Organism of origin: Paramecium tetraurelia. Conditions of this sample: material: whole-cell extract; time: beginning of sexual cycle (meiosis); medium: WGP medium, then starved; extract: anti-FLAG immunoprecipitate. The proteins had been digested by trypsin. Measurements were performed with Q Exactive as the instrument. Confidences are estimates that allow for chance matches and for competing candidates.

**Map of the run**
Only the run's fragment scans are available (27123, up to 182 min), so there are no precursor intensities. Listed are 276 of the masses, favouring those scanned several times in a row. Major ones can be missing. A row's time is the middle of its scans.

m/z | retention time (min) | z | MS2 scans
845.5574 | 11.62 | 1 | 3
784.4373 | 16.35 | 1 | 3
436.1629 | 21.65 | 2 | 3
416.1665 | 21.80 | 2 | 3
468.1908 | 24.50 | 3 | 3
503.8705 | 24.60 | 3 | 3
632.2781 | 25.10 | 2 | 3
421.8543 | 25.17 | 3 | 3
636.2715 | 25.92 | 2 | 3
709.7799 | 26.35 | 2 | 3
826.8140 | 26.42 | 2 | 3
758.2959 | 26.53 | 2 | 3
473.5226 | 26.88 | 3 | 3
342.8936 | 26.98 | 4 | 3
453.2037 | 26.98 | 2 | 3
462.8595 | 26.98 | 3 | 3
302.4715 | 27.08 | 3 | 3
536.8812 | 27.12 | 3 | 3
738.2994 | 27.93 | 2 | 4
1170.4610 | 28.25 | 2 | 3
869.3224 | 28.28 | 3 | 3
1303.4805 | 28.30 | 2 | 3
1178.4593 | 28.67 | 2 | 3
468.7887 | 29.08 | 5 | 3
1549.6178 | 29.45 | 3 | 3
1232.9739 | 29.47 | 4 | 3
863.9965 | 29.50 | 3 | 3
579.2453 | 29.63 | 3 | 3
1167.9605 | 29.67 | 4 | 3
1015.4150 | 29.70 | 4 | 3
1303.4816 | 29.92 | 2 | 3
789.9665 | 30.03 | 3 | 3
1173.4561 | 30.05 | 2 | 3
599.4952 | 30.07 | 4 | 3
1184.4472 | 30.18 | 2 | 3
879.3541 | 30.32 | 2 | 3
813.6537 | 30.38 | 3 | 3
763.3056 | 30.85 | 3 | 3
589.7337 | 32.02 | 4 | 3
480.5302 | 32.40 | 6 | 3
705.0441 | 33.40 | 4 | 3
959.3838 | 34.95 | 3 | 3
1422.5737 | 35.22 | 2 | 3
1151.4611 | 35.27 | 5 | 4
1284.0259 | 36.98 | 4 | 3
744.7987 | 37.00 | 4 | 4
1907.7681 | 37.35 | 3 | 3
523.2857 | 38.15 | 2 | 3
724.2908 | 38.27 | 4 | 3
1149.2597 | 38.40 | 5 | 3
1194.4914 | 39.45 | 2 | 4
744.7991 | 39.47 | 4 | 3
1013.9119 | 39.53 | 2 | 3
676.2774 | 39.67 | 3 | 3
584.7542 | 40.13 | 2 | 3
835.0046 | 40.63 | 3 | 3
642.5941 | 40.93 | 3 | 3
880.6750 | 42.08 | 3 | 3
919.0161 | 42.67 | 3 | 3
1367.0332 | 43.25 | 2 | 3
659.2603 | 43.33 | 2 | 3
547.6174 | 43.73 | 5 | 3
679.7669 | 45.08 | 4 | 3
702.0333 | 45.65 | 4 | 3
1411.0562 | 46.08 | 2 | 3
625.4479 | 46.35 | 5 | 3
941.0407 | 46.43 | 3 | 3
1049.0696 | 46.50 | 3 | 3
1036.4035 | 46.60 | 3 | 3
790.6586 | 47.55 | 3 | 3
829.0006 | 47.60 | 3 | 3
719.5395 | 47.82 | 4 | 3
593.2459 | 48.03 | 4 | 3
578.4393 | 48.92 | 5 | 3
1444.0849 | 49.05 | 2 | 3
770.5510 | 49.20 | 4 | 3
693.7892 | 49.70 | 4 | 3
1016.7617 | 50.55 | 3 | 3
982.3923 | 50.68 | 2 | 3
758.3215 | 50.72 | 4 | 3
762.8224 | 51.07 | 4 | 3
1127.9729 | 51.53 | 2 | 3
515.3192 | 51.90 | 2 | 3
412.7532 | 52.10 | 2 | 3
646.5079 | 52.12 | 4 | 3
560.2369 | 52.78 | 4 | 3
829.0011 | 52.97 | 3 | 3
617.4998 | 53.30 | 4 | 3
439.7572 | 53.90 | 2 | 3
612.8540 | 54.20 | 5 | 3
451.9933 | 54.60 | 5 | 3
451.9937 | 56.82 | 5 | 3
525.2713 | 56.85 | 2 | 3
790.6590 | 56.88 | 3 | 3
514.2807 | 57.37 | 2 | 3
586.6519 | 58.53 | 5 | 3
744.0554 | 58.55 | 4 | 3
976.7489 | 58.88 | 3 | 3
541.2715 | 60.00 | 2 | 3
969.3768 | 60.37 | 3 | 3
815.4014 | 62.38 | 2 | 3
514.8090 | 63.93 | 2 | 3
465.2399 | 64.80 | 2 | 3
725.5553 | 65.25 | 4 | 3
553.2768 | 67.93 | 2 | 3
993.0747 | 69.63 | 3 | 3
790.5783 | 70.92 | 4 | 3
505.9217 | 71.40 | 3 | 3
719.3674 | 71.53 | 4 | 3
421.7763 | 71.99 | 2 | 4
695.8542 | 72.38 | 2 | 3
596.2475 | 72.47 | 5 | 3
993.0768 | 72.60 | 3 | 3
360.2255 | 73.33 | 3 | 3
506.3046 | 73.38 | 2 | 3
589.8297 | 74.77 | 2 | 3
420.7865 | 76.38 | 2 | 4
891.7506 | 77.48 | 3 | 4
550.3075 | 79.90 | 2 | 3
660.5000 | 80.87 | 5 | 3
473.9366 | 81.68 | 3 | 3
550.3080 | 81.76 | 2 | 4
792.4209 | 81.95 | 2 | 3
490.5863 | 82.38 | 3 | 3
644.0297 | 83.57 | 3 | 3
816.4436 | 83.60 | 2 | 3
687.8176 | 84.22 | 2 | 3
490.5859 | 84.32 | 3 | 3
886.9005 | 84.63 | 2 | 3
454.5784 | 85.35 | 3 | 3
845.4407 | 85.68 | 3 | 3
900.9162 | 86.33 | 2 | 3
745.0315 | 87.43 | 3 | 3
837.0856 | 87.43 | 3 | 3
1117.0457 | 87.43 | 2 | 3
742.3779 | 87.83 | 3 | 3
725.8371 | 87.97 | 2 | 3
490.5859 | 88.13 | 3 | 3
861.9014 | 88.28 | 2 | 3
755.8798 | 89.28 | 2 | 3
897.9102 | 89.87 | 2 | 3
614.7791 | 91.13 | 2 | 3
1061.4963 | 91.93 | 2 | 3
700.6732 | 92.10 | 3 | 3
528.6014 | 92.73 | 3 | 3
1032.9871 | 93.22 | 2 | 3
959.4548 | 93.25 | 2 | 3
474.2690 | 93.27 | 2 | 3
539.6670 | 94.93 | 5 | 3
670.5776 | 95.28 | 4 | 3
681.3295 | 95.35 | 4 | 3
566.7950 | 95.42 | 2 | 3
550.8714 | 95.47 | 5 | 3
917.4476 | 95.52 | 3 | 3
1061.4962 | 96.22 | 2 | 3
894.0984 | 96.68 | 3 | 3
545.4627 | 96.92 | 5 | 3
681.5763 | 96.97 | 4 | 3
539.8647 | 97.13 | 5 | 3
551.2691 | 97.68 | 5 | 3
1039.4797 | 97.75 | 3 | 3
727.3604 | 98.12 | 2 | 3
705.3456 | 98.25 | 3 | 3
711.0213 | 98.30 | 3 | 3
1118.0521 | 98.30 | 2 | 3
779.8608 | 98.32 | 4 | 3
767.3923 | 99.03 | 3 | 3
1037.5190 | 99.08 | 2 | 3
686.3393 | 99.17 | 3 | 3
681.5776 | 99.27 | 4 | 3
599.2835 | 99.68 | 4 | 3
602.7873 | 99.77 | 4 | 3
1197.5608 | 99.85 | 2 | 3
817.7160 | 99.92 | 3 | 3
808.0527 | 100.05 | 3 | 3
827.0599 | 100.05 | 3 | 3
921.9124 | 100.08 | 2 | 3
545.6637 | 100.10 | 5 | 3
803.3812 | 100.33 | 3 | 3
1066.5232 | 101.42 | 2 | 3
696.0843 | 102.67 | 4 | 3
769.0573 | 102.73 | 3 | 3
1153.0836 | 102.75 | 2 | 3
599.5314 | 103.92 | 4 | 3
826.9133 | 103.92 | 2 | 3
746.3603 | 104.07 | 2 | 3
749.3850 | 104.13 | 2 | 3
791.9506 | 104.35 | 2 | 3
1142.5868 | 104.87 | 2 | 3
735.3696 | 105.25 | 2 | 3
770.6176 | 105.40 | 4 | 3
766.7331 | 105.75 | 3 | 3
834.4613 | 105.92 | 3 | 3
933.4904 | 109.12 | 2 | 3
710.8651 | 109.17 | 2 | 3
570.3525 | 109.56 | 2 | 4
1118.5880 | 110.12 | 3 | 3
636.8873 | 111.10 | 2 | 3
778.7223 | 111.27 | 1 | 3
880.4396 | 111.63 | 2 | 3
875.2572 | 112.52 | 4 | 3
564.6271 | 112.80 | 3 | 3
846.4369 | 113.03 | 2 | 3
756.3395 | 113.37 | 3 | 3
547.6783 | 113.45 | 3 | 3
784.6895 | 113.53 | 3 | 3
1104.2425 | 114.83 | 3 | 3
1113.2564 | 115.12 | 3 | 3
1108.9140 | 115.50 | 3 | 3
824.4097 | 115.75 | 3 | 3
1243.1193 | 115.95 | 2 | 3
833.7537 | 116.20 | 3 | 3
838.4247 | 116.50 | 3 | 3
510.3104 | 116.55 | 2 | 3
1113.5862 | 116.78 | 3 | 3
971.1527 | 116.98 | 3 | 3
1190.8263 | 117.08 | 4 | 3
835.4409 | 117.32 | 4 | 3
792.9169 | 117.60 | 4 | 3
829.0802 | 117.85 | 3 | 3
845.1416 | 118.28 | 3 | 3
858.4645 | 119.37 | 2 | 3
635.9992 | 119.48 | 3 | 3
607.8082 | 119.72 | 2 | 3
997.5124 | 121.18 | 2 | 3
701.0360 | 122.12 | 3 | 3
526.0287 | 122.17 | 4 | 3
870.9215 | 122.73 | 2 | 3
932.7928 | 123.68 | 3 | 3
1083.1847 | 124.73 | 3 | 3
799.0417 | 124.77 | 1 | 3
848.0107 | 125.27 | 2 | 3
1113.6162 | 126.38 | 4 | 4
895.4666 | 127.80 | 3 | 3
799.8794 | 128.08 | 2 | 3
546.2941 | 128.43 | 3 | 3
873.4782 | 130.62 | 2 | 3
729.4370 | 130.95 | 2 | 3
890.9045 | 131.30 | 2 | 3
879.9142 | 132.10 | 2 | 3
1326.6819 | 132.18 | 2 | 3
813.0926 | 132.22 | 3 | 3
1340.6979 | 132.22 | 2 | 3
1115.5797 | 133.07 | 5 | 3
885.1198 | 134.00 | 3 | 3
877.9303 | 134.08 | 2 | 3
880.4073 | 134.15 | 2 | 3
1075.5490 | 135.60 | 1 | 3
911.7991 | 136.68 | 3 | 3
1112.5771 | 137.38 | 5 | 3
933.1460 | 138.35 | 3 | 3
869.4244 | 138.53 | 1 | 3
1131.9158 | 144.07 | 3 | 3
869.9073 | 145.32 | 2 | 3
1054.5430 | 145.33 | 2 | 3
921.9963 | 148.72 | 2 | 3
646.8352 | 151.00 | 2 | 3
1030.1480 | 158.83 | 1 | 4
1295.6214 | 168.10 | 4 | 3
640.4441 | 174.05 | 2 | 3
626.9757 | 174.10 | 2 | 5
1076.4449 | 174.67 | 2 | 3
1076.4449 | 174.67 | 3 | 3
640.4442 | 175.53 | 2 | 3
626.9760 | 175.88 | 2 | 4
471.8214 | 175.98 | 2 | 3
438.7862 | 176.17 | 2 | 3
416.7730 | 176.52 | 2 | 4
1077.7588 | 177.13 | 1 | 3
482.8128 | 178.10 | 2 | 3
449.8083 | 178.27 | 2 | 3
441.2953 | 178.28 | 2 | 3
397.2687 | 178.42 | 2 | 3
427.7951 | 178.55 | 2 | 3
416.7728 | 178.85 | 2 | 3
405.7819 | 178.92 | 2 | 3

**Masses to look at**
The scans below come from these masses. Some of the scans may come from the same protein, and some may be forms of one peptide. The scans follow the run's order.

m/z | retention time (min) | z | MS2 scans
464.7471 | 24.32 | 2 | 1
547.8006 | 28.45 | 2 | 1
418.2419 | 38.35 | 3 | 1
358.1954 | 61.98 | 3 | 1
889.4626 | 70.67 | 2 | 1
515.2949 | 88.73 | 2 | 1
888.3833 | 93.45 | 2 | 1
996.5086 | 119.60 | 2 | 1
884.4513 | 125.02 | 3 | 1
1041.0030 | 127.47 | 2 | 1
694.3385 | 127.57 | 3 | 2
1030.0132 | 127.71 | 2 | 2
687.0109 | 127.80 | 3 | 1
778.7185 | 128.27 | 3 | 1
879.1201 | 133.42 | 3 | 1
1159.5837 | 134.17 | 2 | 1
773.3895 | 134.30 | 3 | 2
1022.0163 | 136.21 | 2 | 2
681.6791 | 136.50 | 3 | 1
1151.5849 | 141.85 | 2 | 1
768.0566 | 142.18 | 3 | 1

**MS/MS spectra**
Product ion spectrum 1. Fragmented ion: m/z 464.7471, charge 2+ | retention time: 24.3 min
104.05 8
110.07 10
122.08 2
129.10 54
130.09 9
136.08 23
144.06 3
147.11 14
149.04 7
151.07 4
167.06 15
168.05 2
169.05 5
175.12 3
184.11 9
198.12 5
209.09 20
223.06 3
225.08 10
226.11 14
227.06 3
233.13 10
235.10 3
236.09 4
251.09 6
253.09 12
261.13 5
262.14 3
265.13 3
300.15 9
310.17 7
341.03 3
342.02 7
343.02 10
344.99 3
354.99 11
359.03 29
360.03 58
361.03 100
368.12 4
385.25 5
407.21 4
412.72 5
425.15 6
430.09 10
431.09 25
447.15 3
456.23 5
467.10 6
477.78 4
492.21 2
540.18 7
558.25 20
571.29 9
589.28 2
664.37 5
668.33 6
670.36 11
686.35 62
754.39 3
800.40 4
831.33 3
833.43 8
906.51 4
Labelled peaks:
147.11	y1
310.17	y2
686.35	y6
800.40	y7
129.10	y1-H2O
130.09	y1-NH3
456.23	precursor-NH3^2
136.08	Y immonium
Putative peptide: KNGYGVYK [55%]

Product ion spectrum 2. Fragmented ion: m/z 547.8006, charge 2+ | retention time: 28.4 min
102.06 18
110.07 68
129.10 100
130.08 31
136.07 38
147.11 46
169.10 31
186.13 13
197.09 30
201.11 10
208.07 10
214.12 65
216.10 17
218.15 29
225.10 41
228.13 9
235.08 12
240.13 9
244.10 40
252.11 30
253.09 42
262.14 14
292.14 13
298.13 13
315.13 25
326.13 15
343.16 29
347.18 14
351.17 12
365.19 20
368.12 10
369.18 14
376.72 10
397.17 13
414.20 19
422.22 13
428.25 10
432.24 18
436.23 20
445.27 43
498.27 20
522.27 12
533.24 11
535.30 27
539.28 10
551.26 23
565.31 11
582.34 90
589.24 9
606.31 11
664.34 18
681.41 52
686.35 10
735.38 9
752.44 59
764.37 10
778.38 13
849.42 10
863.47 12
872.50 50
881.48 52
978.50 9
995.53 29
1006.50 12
Labelled peaks:
147.11	y1
218.15	y2
445.27	y4
582.34	y5
681.41	y6
752.44	y7
881.48	y8
995.53	y9
498.27	y9^2
214.12	b2
343.16	b3
414.20	b4
764.37	b7
129.10	y1-H2O
130.08	y1-NH3
428.25	y4-NH3
565.31	y5-NH3
863.47	y8-H2O
432.24	y8-H2O^2
978.50	y9-NH3
197.09	b2-NH3
326.13	b3-NH3
397.17	b4-NH3
186.13	a2
228.13	internal NL
252.11	internal HN
315.13	internal NEA
365.19	internal HNL
422.22	internal AVHN
436.23	internal HNLA
102.06	E immonium
110.07	H immonium
Putative peptide: VNEAVHNLAK [99%]

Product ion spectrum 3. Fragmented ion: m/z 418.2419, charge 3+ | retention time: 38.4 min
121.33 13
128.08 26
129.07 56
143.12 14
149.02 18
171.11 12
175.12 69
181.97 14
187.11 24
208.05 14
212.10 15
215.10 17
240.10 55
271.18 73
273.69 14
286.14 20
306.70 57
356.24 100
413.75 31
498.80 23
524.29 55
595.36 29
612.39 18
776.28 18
Labelled peaks:
175.12	y1
271.18	y4^2
612.39	y5
306.70	y5^2
356.24	y6^2
413.75	y7^2
498.80	y9^2
595.36	y5-NH3
240.10	b2-NH3
143.12	internal AV-CO
171.11	internal AV
187.11	internal VD-CO
215.10	internal VD
286.14	internal AVD
Putative peptide: QQAVDVAPIRR [99%]

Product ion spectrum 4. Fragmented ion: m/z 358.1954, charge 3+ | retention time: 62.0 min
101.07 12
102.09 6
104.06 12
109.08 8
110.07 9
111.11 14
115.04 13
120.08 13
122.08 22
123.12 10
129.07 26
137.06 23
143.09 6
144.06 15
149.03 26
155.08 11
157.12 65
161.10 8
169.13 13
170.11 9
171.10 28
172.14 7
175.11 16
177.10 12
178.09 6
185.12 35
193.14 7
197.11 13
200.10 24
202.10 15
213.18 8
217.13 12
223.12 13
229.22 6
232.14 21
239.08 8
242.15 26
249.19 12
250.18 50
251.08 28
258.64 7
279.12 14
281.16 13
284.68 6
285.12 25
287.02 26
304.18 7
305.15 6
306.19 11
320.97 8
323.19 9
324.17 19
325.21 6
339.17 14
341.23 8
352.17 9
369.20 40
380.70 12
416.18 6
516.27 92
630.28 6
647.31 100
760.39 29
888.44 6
Labelled peaks:
232.14	y2
369.20	y3
516.27	y4
258.64	y4^2
647.31	y5
760.39	y6
380.70	y6^2
242.15	b3
352.17	y3-NH3
630.28	y5-NH3
200.10	internal AGA
110.07	H immonium
120.08	F immonium
Putative peptide: LAGALMFHGR [99%]

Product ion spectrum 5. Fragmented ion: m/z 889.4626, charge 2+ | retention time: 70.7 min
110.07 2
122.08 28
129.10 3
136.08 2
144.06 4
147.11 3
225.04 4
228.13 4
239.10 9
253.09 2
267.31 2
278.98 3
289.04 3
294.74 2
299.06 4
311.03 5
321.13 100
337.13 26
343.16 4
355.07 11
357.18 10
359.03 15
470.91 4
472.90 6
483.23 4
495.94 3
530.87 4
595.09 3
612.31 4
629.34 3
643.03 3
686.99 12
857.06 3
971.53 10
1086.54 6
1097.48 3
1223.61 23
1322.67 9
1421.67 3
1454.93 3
Labelled peaks:
971.53	y8
1223.61	y10
612.31	y10^2
228.13	b2
357.18	b3
110.07	H immonium
Putative peptide: INEVVHDVNDQLLNR [90%]

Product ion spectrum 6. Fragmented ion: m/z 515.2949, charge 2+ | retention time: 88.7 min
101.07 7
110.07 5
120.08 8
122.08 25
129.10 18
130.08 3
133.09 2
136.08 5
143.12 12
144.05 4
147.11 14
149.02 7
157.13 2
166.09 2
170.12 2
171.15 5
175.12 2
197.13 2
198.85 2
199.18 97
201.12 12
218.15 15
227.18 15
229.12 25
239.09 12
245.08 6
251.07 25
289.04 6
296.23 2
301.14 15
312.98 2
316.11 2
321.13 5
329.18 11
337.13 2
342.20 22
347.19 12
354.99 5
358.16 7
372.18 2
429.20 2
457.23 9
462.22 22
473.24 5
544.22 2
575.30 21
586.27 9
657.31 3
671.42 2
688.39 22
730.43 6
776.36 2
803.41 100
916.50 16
Labelled peaks:
218.15	y2
347.19	y3
462.22	y4
575.30	y5
688.39	y6
803.41	y7
916.50	y8
227.18	b2
342.20	b3
129.10	y1-H2O
201.12	y2-NH3
329.18	y3-H2O
199.18	a2
229.12	internal ID
245.08	internal DE
316.11	internal DEA
358.16	internal LDE
429.20	internal LDEA
457.23	internal DLLD
Putative peptide: LIDLLDEAK [99%]

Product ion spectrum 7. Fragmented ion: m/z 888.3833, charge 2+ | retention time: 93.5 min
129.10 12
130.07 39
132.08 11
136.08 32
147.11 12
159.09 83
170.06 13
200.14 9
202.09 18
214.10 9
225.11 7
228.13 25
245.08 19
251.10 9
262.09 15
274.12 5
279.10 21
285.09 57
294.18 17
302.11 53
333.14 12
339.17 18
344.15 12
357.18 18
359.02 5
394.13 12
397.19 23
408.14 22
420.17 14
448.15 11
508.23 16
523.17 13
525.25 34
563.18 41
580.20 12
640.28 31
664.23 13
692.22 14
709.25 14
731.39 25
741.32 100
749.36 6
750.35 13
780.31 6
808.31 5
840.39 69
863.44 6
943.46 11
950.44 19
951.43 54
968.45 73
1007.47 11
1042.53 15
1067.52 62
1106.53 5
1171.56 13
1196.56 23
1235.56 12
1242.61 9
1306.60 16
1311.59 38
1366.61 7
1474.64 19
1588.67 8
Labelled peaks:
147.11	y1
294.18	y2
397.19	y3
525.25	y4
640.28	y5
741.32	y6
840.39	y7
968.45	y8
1067.52	y9
1196.56	y10
1311.59	y11
1474.64	y12
302.11	b2
580.20	b4
709.25	b5
808.31	b6
129.10	y1-H2O
508.23	y4-NH3
950.44	y8-H2O
951.43	y8-NH3
274.12	a2
245.08	internal DE
251.10	internal DY-CO
279.10	internal DY
344.15	internal DEV
394.13	internal DYD
408.14	internal YDE
448.15	internal TDQC
523.17	internal DYDE
136.08	Y immonium
159.09	W immonium
Putative peptide: WDYDEVQVTDQCFK [99%]
Further peaks fit a co-eluting peptide: EINLAEVEM[Oxidation]PGLMSAR, charge 2, m/z 888.44; its peaks: b3 357.18, y7 731.39, y9 1007.47, y10 1106.53

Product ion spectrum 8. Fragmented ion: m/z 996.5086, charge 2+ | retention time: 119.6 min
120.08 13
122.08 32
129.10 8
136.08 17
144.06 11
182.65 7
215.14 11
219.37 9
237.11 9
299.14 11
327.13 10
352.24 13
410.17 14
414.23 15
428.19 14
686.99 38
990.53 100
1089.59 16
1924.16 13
Labelled peaks:
990.53	y9
1089.59	y10
327.13	b2
428.19	b3
410.17	b3-H2O
299.14	a2
215.14	internal TL
120.08	F immonium
136.08	Y immonium
Putative peptide: YYTLAQYVPVDSFANLK [90%]

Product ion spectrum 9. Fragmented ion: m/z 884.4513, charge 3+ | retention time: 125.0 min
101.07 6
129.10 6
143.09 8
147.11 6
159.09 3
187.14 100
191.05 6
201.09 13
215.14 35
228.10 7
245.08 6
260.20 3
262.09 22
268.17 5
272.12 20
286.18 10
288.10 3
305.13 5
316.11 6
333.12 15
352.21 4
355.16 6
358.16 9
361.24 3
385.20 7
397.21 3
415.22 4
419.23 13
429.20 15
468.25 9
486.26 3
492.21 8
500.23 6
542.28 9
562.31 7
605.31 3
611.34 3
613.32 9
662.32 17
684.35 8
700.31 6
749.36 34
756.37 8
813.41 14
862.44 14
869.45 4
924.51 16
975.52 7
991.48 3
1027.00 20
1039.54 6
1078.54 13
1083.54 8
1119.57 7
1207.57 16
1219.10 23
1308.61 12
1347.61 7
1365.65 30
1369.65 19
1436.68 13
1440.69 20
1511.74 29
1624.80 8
Labelled peaks:
147.11	y1
260.20	y2
361.24	y3
611.34	y5
924.51	y8
1039.54	y9
1369.65	y12
1440.69	y13
1511.74	y14
756.37	y14^2
1624.80	y15
869.45	y16^2
991.48	y18^2
1027.00	y19^2
1083.54	y20^2
1219.10	y23^2
215.14	b2
286.18	b3
415.22	b4
486.26	b5
129.10	y1-H2O
268.17	b3-H2O
397.21	b4-H2O
468.25	b5-H2O
187.14	a2
201.09	internal AE
245.08	internal DE
272.12	internal AEA
316.11	internal ADE
358.16	internal DEL
429.20	internal LADE
Putative peptide: TIAEALADELIAASNEDGQKSYTIK [99%]
Further peaks fit a co-eluting peptide: SCAAAGTECLISGWGNTK, charge 2, m/z 884.90; its peaks: b2 191.05, b3 262.09, b4 333.12, y4 419.23, y5 605.31, y6 662.32, y7 749.36, y8 862.44, y9 975.52, y10 1078.54, y11 1207.57, y13 1365.65, y14 1436.68

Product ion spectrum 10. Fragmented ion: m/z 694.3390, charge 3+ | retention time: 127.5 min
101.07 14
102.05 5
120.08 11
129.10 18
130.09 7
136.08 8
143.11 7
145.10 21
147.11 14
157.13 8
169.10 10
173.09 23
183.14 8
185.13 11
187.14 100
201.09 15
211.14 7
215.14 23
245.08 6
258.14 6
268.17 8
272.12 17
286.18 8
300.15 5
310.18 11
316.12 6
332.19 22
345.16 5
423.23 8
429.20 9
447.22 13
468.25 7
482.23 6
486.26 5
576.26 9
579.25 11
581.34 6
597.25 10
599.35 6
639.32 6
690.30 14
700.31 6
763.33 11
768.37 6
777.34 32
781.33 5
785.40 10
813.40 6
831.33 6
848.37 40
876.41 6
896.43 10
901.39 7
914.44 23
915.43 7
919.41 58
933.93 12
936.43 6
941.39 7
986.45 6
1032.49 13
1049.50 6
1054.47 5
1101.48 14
Compared with scan 9, the neutral mass is about 570.34 Da lighter. Shared peaks include that scan's b2, b3, b5 and y1. Moved by the same mass, divided by the ion's charge: scan 9's y23^2 to 933.93 (y18^2 here).
Labelled peaks:
147.11	y1
332.19	y3
447.22	y4
576.26	y5
690.30	y6
777.34	y7
848.37	y8
919.41	y9
1032.49	y10
933.93	y18^2
215.14	b2
286.18	b3
486.26	b5
599.35	b6
785.40	b8
936.43	b9
1049.50	b10
129.10	y1-H2O
130.09	y1-NH3
831.33	y8-NH3
901.39	y9-H2O
268.17	b3-H2O
468.25	b5-H2O
581.34	b6-H2O
187.14	a2
157.13	internal IA-CO
185.13	internal IA
245.08	internal ED
272.12	internal AEA
300.15	internal LAD
101.07	Q immonium
Putative peptide: TIAEALADELIAASNEDGQK and a sodium ion in place of a proton (+21.982 Da), position not fixed by the fragments [90%]

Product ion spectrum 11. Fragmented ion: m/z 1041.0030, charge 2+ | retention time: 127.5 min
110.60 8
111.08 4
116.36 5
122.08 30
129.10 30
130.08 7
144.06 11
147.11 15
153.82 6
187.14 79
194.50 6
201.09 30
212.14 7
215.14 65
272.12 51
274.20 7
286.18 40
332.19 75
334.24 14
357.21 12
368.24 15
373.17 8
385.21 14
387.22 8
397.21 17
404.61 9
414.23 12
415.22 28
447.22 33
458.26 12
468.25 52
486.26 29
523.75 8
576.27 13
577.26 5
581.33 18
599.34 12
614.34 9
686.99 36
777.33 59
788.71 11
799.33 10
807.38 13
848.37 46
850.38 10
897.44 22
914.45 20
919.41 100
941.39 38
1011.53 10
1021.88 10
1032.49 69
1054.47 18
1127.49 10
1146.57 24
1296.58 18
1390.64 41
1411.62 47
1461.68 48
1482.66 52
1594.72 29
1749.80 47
Same neutral mass and time as scan 10, whose b6, y3, y4, y5, y7, y8, y9 and y10 are here too. So it is probably the same peptide, although on its own this scan gives no match.
Labelled peaks: none made
Putative peptide: unknown

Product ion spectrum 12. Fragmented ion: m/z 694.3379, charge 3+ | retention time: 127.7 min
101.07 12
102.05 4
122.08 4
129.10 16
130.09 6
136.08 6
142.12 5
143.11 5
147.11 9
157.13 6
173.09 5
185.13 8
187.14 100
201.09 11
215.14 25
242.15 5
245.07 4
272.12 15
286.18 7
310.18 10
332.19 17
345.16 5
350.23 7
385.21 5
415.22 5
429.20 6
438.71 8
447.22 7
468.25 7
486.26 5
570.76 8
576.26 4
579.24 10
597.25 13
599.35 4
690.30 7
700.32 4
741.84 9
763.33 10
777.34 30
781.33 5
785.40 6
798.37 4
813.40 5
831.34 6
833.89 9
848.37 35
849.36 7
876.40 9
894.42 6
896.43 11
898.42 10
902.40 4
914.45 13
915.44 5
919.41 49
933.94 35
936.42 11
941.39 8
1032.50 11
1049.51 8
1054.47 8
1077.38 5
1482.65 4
Same precursor as scan 10 and at about the same time. Shared peaks include scan 10's y4, y5, y6, y7, y8, y9, y10 and y18^2.
Labelled peaks:
147.11	y1
332.19	y3
447.22	y4
576.26	y5
690.30	y6
777.34	y7
848.37	y8
919.41	y9
1032.50	y10
1482.65	y14
741.84	y14^2
798.37	y15^2
833.89	y16^2
898.42	y17^2
933.94	y18^2
215.14	b2
286.18	b3
415.22	b4
486.26	b5
599.35	b6
785.40	b8
936.42	b9
1049.51	b10
129.10	y1-H2O
130.09	y1-NH3
831.34	y8-NH3
902.40	y9-NH3
468.25	b5-H2O
187.14	a2
157.13	internal IA-CO
173.09	internal AE-CO
185.13	internal IA
201.09	internal AE
272.12	internal AEA
385.21	internal IAEA
101.07	Q immonium
Putative peptide: TIAEALADELIAASNEDGQK with a sodium ion in place of a proton (+21.982 Da) (unlocalised) [90%]

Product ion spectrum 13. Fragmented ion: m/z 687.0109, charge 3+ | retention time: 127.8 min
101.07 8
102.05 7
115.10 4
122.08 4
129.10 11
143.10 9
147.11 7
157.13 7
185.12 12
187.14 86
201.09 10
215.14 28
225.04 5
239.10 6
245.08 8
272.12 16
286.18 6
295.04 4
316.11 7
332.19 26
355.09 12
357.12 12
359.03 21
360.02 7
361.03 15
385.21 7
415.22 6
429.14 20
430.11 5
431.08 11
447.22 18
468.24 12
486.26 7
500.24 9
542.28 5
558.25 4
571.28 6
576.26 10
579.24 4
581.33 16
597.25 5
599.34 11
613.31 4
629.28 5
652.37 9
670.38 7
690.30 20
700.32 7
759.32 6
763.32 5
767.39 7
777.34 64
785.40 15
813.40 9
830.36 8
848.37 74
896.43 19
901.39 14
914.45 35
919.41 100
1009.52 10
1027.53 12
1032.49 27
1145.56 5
Against scan 12, the neutral mass is about 21.98 Da lighter. Recurring here: that scan's y3, y4, y5, y6, y7, y8, y9 and y10. Shifted by that mass: that scan's b9 to 914.45, b10 to 1027.53.
Labelled peaks:
147.11	y1
332.19	y3
447.22	y4
576.26	y5
690.30	y6
777.34	y7
848.37	y8
919.41	y9
1032.49	y10
1145.56	y11
215.14	b2
286.18	b3
415.22	b4
486.26	b5
599.34	b6
670.38	b7
785.40	b8
914.45	b9
1027.53	b10
558.25	y5-H2O
759.32	y7-H2O
830.36	y8-H2O
901.39	y9-H2O
468.24	b5-H2O
581.33	b6-H2O
652.37	b7-H2O
767.39	b8-H2O
896.43	b9-H2O
1009.52	b10-H2O
187.14	a2
201.09	internal AE
245.08	internal DE
272.12	internal AEA
316.11	internal ADE
385.21	internal IAEA
101.07	Q immonium
102.05	E immonium
Putative peptide: TIAEALADELIAASNEDGQK [99%]

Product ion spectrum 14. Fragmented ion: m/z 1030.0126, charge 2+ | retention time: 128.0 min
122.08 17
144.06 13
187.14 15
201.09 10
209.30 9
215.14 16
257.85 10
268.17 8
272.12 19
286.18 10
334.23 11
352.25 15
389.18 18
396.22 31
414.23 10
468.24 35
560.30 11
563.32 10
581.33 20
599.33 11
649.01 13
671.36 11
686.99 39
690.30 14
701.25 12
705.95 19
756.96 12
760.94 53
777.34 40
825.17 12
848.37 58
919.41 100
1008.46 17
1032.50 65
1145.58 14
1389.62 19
The same neutral mass as scan 13, at another charge and at about the same time. The peaks in common include that scan's b3, b6, y6, y7, y8, y9, y10 and y11.
Labelled peaks:
690.30	y6
777.34	y7
848.37	y8
919.41	y9
1032.50	y10
1145.58	y11
1389.62	y13
215.14	b2
286.18	b3
599.33	b6
268.17	b3-H2O
468.24	b5-H2O
581.33	b6-H2O
187.14	a2
201.09	internal AE
272.12	internal AEA
Putative peptide: TIAEALADELIAASNEDGQK [99%]

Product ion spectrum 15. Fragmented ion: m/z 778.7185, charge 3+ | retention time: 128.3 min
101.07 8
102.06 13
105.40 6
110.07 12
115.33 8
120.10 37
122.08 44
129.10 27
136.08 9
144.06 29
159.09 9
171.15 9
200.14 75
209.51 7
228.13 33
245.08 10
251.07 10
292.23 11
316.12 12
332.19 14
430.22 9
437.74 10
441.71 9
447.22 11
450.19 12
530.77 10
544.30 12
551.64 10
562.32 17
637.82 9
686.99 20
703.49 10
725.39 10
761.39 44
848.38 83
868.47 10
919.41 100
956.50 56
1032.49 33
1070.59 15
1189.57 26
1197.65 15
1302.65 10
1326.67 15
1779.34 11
Relative to scan 13, the neutral mass is about 275.12 Da heavier. Shared peaks include scan 13's y3, y4, y8, y9 and y10. Shifted by that mass: that scan's b5 to 761.39 (b7 here), b9 to 1189.57 (b11 here), b10 to 1302.65 (b12 here).
Labelled peaks:
332.19	y3
447.22	y4
848.38	y8
919.41	y9
1032.49	y10
637.82	y12^2
761.39	b7
437.74	b8^2
530.77	b10^2
1189.57	b11
1302.65	b12
129.10	y1-H2O
316.12	internal ADE
102.06	E immonium
Putative peptide: M[Oxidation]KTIAEALADELIAASNEDGQK [90%]

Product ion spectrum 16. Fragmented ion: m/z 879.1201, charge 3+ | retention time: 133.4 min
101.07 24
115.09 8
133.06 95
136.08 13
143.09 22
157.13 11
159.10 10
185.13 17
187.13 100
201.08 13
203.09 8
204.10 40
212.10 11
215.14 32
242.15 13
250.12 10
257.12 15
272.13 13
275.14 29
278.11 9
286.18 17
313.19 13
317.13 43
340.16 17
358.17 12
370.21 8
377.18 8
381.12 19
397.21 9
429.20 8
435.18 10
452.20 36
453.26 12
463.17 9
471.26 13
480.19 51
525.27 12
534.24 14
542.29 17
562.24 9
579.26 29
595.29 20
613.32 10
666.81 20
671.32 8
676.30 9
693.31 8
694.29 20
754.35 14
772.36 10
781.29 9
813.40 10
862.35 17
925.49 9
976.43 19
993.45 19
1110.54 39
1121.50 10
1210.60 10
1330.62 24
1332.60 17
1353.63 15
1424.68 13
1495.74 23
Labelled peaks:
1424.68	y13
1495.74	y14
215.14	b2
286.18	b3
397.21	b4-H2O
101.07	Q immonium
136.08	Y immonium
Putative peptide: TIAEALADELIAAANEDGQKSYTIK [60%]

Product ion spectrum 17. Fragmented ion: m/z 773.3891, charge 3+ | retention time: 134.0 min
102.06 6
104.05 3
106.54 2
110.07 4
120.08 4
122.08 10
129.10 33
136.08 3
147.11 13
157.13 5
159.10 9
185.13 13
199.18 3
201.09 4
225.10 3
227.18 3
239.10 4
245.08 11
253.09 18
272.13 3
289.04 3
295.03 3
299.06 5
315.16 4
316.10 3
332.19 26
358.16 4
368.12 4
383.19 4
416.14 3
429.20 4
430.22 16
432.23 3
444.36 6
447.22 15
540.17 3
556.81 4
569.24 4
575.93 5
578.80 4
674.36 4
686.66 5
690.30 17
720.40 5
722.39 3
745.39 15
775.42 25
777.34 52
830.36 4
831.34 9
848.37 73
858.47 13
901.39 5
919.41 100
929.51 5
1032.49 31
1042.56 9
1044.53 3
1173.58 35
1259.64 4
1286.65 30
Relative to scan 15, the neutral mass is about 15.99 Da lighter. The peaks in common include scan 15's y3, y4, y8, y9 and y10. Shifted by that mass: that scan's b7 to 745.39, b11 to 1173.58, b12 to 1286.65.
Labelled peaks:
147.11	y1
332.19	y3
447.22	y4
690.30	y6
777.34	y7
848.37	y8
919.41	y9
1032.49	y10
674.36	b6
745.39	b7
858.47	b8
929.51	b9
1044.53	b10
1173.58	b11
1286.65	b12
129.10	y1-H2O
830.36	y8-H2O
831.34	y8-NH3
901.39	y9-H2O
157.13	internal IA-CO
185.13	internal IA
201.09	internal AE
227.18	internal LI
245.08	internal DE
358.16	internal DEL
429.20	internal LADE
102.06	E immonium
104.05	M immonium
Putative peptide: MKTIAEALADELIAASNEDGQK [99%]

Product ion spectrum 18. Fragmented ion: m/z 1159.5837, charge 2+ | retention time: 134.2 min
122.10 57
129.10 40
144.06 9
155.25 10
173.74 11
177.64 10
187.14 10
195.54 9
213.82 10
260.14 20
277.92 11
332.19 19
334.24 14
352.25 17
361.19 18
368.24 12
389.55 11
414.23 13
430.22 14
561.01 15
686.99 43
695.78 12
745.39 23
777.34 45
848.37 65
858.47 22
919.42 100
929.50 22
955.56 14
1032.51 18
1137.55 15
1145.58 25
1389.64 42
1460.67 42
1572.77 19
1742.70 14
Same neutral mass as scan 17, in a different charge state and at about the same time. Recurring here: scan 17's b7, b8, b9, y3, y7, y8 and y9.
Labelled peaks:
332.19	y3
777.34	y7
848.37	y8
919.42	y9
1032.51	y10
1145.58	y11
1389.64	y13
1460.67	y14
260.14	b2
361.19	b3
745.39	b7
858.47	b8
929.50	b9
129.10	y1-H2O
Putative peptide: MKTIAEALADELIAASNEDGQK [99%]

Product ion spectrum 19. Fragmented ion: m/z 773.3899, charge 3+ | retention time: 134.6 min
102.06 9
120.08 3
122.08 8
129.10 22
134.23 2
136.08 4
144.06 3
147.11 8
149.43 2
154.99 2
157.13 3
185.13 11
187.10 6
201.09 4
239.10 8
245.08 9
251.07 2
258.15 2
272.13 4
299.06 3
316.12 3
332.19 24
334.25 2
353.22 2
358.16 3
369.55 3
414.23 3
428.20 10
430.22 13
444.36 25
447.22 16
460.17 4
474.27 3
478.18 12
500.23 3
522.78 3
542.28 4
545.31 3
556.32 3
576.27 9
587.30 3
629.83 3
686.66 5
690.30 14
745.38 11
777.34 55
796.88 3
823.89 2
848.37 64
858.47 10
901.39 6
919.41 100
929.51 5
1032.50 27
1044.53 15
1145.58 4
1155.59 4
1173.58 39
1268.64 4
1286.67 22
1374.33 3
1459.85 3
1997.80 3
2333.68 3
The same precursor as scan 17. Recurring here: scan 17's y1, y3, y4, y6, y7, y8, y9 and y10.
Labelled peaks:
147.11	y1
332.19	y3
447.22	y4
576.27	y5
690.30	y6
777.34	y7
848.37	y8
919.41	y9
1032.50	y10
1145.58	y11
474.27	b4
545.31	b5
745.38	b7
858.47	b8
929.51	b9
1044.53	b10
522.78	b10^2
1173.58	b11
587.30	b11^2
1286.67	b12
129.10	y1-H2O
258.15	y2-NH3
901.39	y9-H2O
1155.59	b11-H2O
1268.64	b12-H2O
157.13	internal IA-CO
185.13	internal IA
201.09	internal AE
245.08	internal DE
272.13	internal AEA
316.12	internal ADE
358.16	internal DEL
102.06	E immonium
Putative peptide: MKTIAEALADELIAASNEDGQK [99%]

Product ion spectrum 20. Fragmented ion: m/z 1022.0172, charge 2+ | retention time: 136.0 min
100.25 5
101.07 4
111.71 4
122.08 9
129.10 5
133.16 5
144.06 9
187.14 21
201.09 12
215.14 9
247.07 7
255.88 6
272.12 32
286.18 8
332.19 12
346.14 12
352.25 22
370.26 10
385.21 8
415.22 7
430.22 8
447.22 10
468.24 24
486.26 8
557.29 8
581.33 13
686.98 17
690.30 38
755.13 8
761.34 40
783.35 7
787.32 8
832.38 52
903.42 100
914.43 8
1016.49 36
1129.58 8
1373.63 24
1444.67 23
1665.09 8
Labelled peaks:
332.19	y3
447.22	y4
690.30	y6
761.34	y7
832.38	y8
903.42	y9
1016.49	y10
1129.58	y11
1373.63	y13
1444.67	y14
215.14	b2
286.18	b3
415.22	b4
486.26	b5
914.43	b9
129.10	y1-H2O
468.24	b5-H2O
581.33	b6-H2O
187.14	a2
201.09	internal AE
272.12	internal AEA
Putative peptide: TIAEALADELIAAANEDGQK [99%]

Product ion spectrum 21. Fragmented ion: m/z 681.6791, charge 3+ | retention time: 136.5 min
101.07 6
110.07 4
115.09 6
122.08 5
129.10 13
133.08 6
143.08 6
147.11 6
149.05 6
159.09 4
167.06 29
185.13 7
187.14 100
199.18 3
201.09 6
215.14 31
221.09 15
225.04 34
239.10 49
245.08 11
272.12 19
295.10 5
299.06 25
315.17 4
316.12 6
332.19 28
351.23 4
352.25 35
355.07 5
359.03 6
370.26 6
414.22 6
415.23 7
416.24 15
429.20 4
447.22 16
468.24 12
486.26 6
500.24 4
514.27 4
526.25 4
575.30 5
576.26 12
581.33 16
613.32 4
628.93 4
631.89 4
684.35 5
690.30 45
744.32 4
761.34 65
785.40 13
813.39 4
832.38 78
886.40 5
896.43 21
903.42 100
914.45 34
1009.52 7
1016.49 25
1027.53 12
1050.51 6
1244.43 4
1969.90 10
Same neutral mass as scan 20, at another charge. The peaks in common include that scan's b9, y3, y4, y6, y7, y8, y9 and y10.
Labelled peaks:
147.11	y1
332.19	y3
447.22	y4
576.26	y5
690.30	y6
761.34	y7
832.38	y8
903.42	y9
1016.49	y10
215.14	b2
486.26	b5
785.40	b8
914.45	b9
1027.53	b10
129.10	y1-H2O
315.17	y3-NH3
744.32	y7-NH3
886.40	y9-NH3
500.24	y10-NH3^2
468.24	b5-H2O
581.33	b6-H2O
896.43	b9-H2O
1009.52	b10-H2O
187.14	a2
115.09	internal AA-CO
143.08	internal AA
185.13	internal IA
201.09	internal AE
245.08	internal DE
272.12	internal AEA
316.12	internal ADE
429.20	internal LADE
101.07	Q immonium
Putative peptide: TIAEALADELIAAANEDGQK [99%]

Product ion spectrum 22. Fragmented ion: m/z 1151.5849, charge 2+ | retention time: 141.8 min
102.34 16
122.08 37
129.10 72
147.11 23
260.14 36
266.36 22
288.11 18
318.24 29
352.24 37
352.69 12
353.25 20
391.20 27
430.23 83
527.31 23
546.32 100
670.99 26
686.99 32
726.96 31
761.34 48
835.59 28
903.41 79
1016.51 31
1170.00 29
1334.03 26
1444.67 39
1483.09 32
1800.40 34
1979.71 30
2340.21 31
Compared with scan 20, the neutral mass is about 259.14 Da heavier. Shared peaks include scan 20's y7, y9, y10 and y14.
Labelled peaks:
147.11	y1
761.34	y7
903.41	y9
1016.51	y10
1444.67	y14
260.14	b2
129.10	y1-H2O
527.31	b5-H2O
Putative peptide: MKTIAEALADELIAAANEDGQK [90%]

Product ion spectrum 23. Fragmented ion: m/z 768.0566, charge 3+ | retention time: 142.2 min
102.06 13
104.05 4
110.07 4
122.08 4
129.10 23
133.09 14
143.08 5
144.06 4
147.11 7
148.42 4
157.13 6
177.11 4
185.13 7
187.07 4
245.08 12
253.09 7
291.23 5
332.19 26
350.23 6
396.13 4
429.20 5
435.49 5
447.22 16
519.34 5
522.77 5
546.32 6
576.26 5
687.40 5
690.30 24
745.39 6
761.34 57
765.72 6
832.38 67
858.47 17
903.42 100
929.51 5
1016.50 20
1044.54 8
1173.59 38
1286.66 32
The same neutral mass as scan 22, in a different charge state and at about the same time. Recurring here: that scan's y1, y7, y9 and y10.
Labelled peaks:
147.11	y1
332.19	y3
447.22	y4
576.26	y5
690.30	y6
761.34	y7
832.38	y8
903.42	y9
1016.50	y10
745.39	b7
858.47	b8
929.51	b9
1044.54	b10
522.77	b10^2
1173.59	b11
1286.66	b12
129.10	y1-H2O
429.20	y4-H2O
143.08	internal AA
157.13	internal IA-CO
185.13	internal IA
187.07	internal AD
245.08	internal DE
102.06	E immonium
104.05	M immonium
Putative peptide: MKTIAEALADELIAAANEDGQK [99%]

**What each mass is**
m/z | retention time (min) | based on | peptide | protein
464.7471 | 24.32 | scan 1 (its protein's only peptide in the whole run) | KNGYGVYK (uncertain) | MORN repeat protein (A0D4G1), if the peptide is right (rests on one peptide)
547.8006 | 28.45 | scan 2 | VNEAVHNLAK | Chromosome undetermined scaffold_171, whole genome shotgun sequence (A0CEI7)
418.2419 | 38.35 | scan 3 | QQAVDVAPIRR | Chromosome undetermined scaffold_171, whole genome shotgun sequence (A0CEI7)
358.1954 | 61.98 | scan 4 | LAGALMFHGR | Chromosome undetermined scaffold_171, whole genome shotgun sequence (A0CEI7)
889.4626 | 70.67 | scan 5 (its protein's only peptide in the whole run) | INEVVHDVNDQLLNR | Large ribosomal subunit protein bL21m (A0DP78) (rests on one peptide)
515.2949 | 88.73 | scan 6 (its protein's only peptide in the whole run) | LIDLLDEAK | arginine--tRNA ligase (A0BL64) (rests on one peptide)
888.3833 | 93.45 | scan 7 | WDYDEVQVTDQCFK | Chromosome undetermined scaffold_171, whole genome shotgun sequence (A0CEI7)
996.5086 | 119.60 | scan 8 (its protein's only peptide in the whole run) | YYTLAQYVPVDSFANLK | 60S ribosomal protein L31 (A0BZF0) (rests on one peptide)
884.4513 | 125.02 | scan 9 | TIAEALADELIAASNEDGQKSYTIK | Chromosome undetermined scaffold_171, whole genome shotgun sequence (A0CEI7)
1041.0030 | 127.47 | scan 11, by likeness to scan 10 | TIAEALADELIAASNEDGQK + a sodium ion in place of a proton (+21.982 Da) (site open) | Chromosome undetermined scaffold_171, whole genome shotgun sequence (A0CEI7)
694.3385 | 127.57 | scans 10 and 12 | TIAEALADELIAASNEDGQK with a sodium ion in place of a proton (+21.982 Da); the site is not settled | Chromosome undetermined scaffold_171, whole genome shotgun sequence (A0CEI7)
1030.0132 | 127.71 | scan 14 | TIAEALADELIAASNEDGQK | Chromosome undetermined scaffold_171, whole genome shotgun sequence (A0CEI7)
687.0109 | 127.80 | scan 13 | TIAEALADELIAASNEDGQK | Chromosome undetermined scaffold_171, whole genome shotgun sequence (A0CEI7)
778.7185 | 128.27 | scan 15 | M[Oxidation]KTIAEALADELIAASNEDGQK | Chromosome undetermined scaffold_171, whole genome shotgun sequence (A0CEI7)
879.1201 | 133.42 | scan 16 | TIAEALADELIAAANEDGQKSYTIK (uncertain) | a variant or close relative of Chromosome undetermined scaffold_171, whole genome shotgun sequence (A0CEI7), if the peptide is right
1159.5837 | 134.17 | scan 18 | MKTIAEALADELIAASNEDGQK | Chromosome undetermined scaffold_171, whole genome shotgun sequence (A0CEI7)
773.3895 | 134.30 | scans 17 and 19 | MKTIAEALADELIAASNEDGQK | Chromosome undetermined scaffold_171, whole genome shotgun sequence (A0CEI7)
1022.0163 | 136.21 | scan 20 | TIAEALADELIAAANEDGQK | a variant or close relative of Chromosome undetermined scaffold_171, whole genome shotgun sequence (A0CEI7)
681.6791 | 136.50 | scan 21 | TIAEALADELIAAANEDGQK | a variant or close relative of Chromosome undetermined scaffold_171, whole genome shotgun sequence (A0CEI7)
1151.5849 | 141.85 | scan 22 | MKTIAEALADELIAAANEDGQK | a variant or close relative of Chromosome undetermined scaffold_171, whole genome shotgun sequence (A0CEI7)
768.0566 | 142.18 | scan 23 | MKTIAEALADELIAAANEDGQK | a variant or close relative of Chromosome undetermined scaffold_171, whole genome shotgun sequence (A0CEI7)

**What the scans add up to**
- Scans 2, 3, 4, 7, 9, 10, 12, 13, 14, 15, 17, 18, 19, 20, 21, 22 and 23: 9 peptides of Chromosome undetermined scaffold_171, whole genome shotgun sequence (GSPATT00019317001, A0CEI7) or of its close relatives. Scan 16 may belong here too.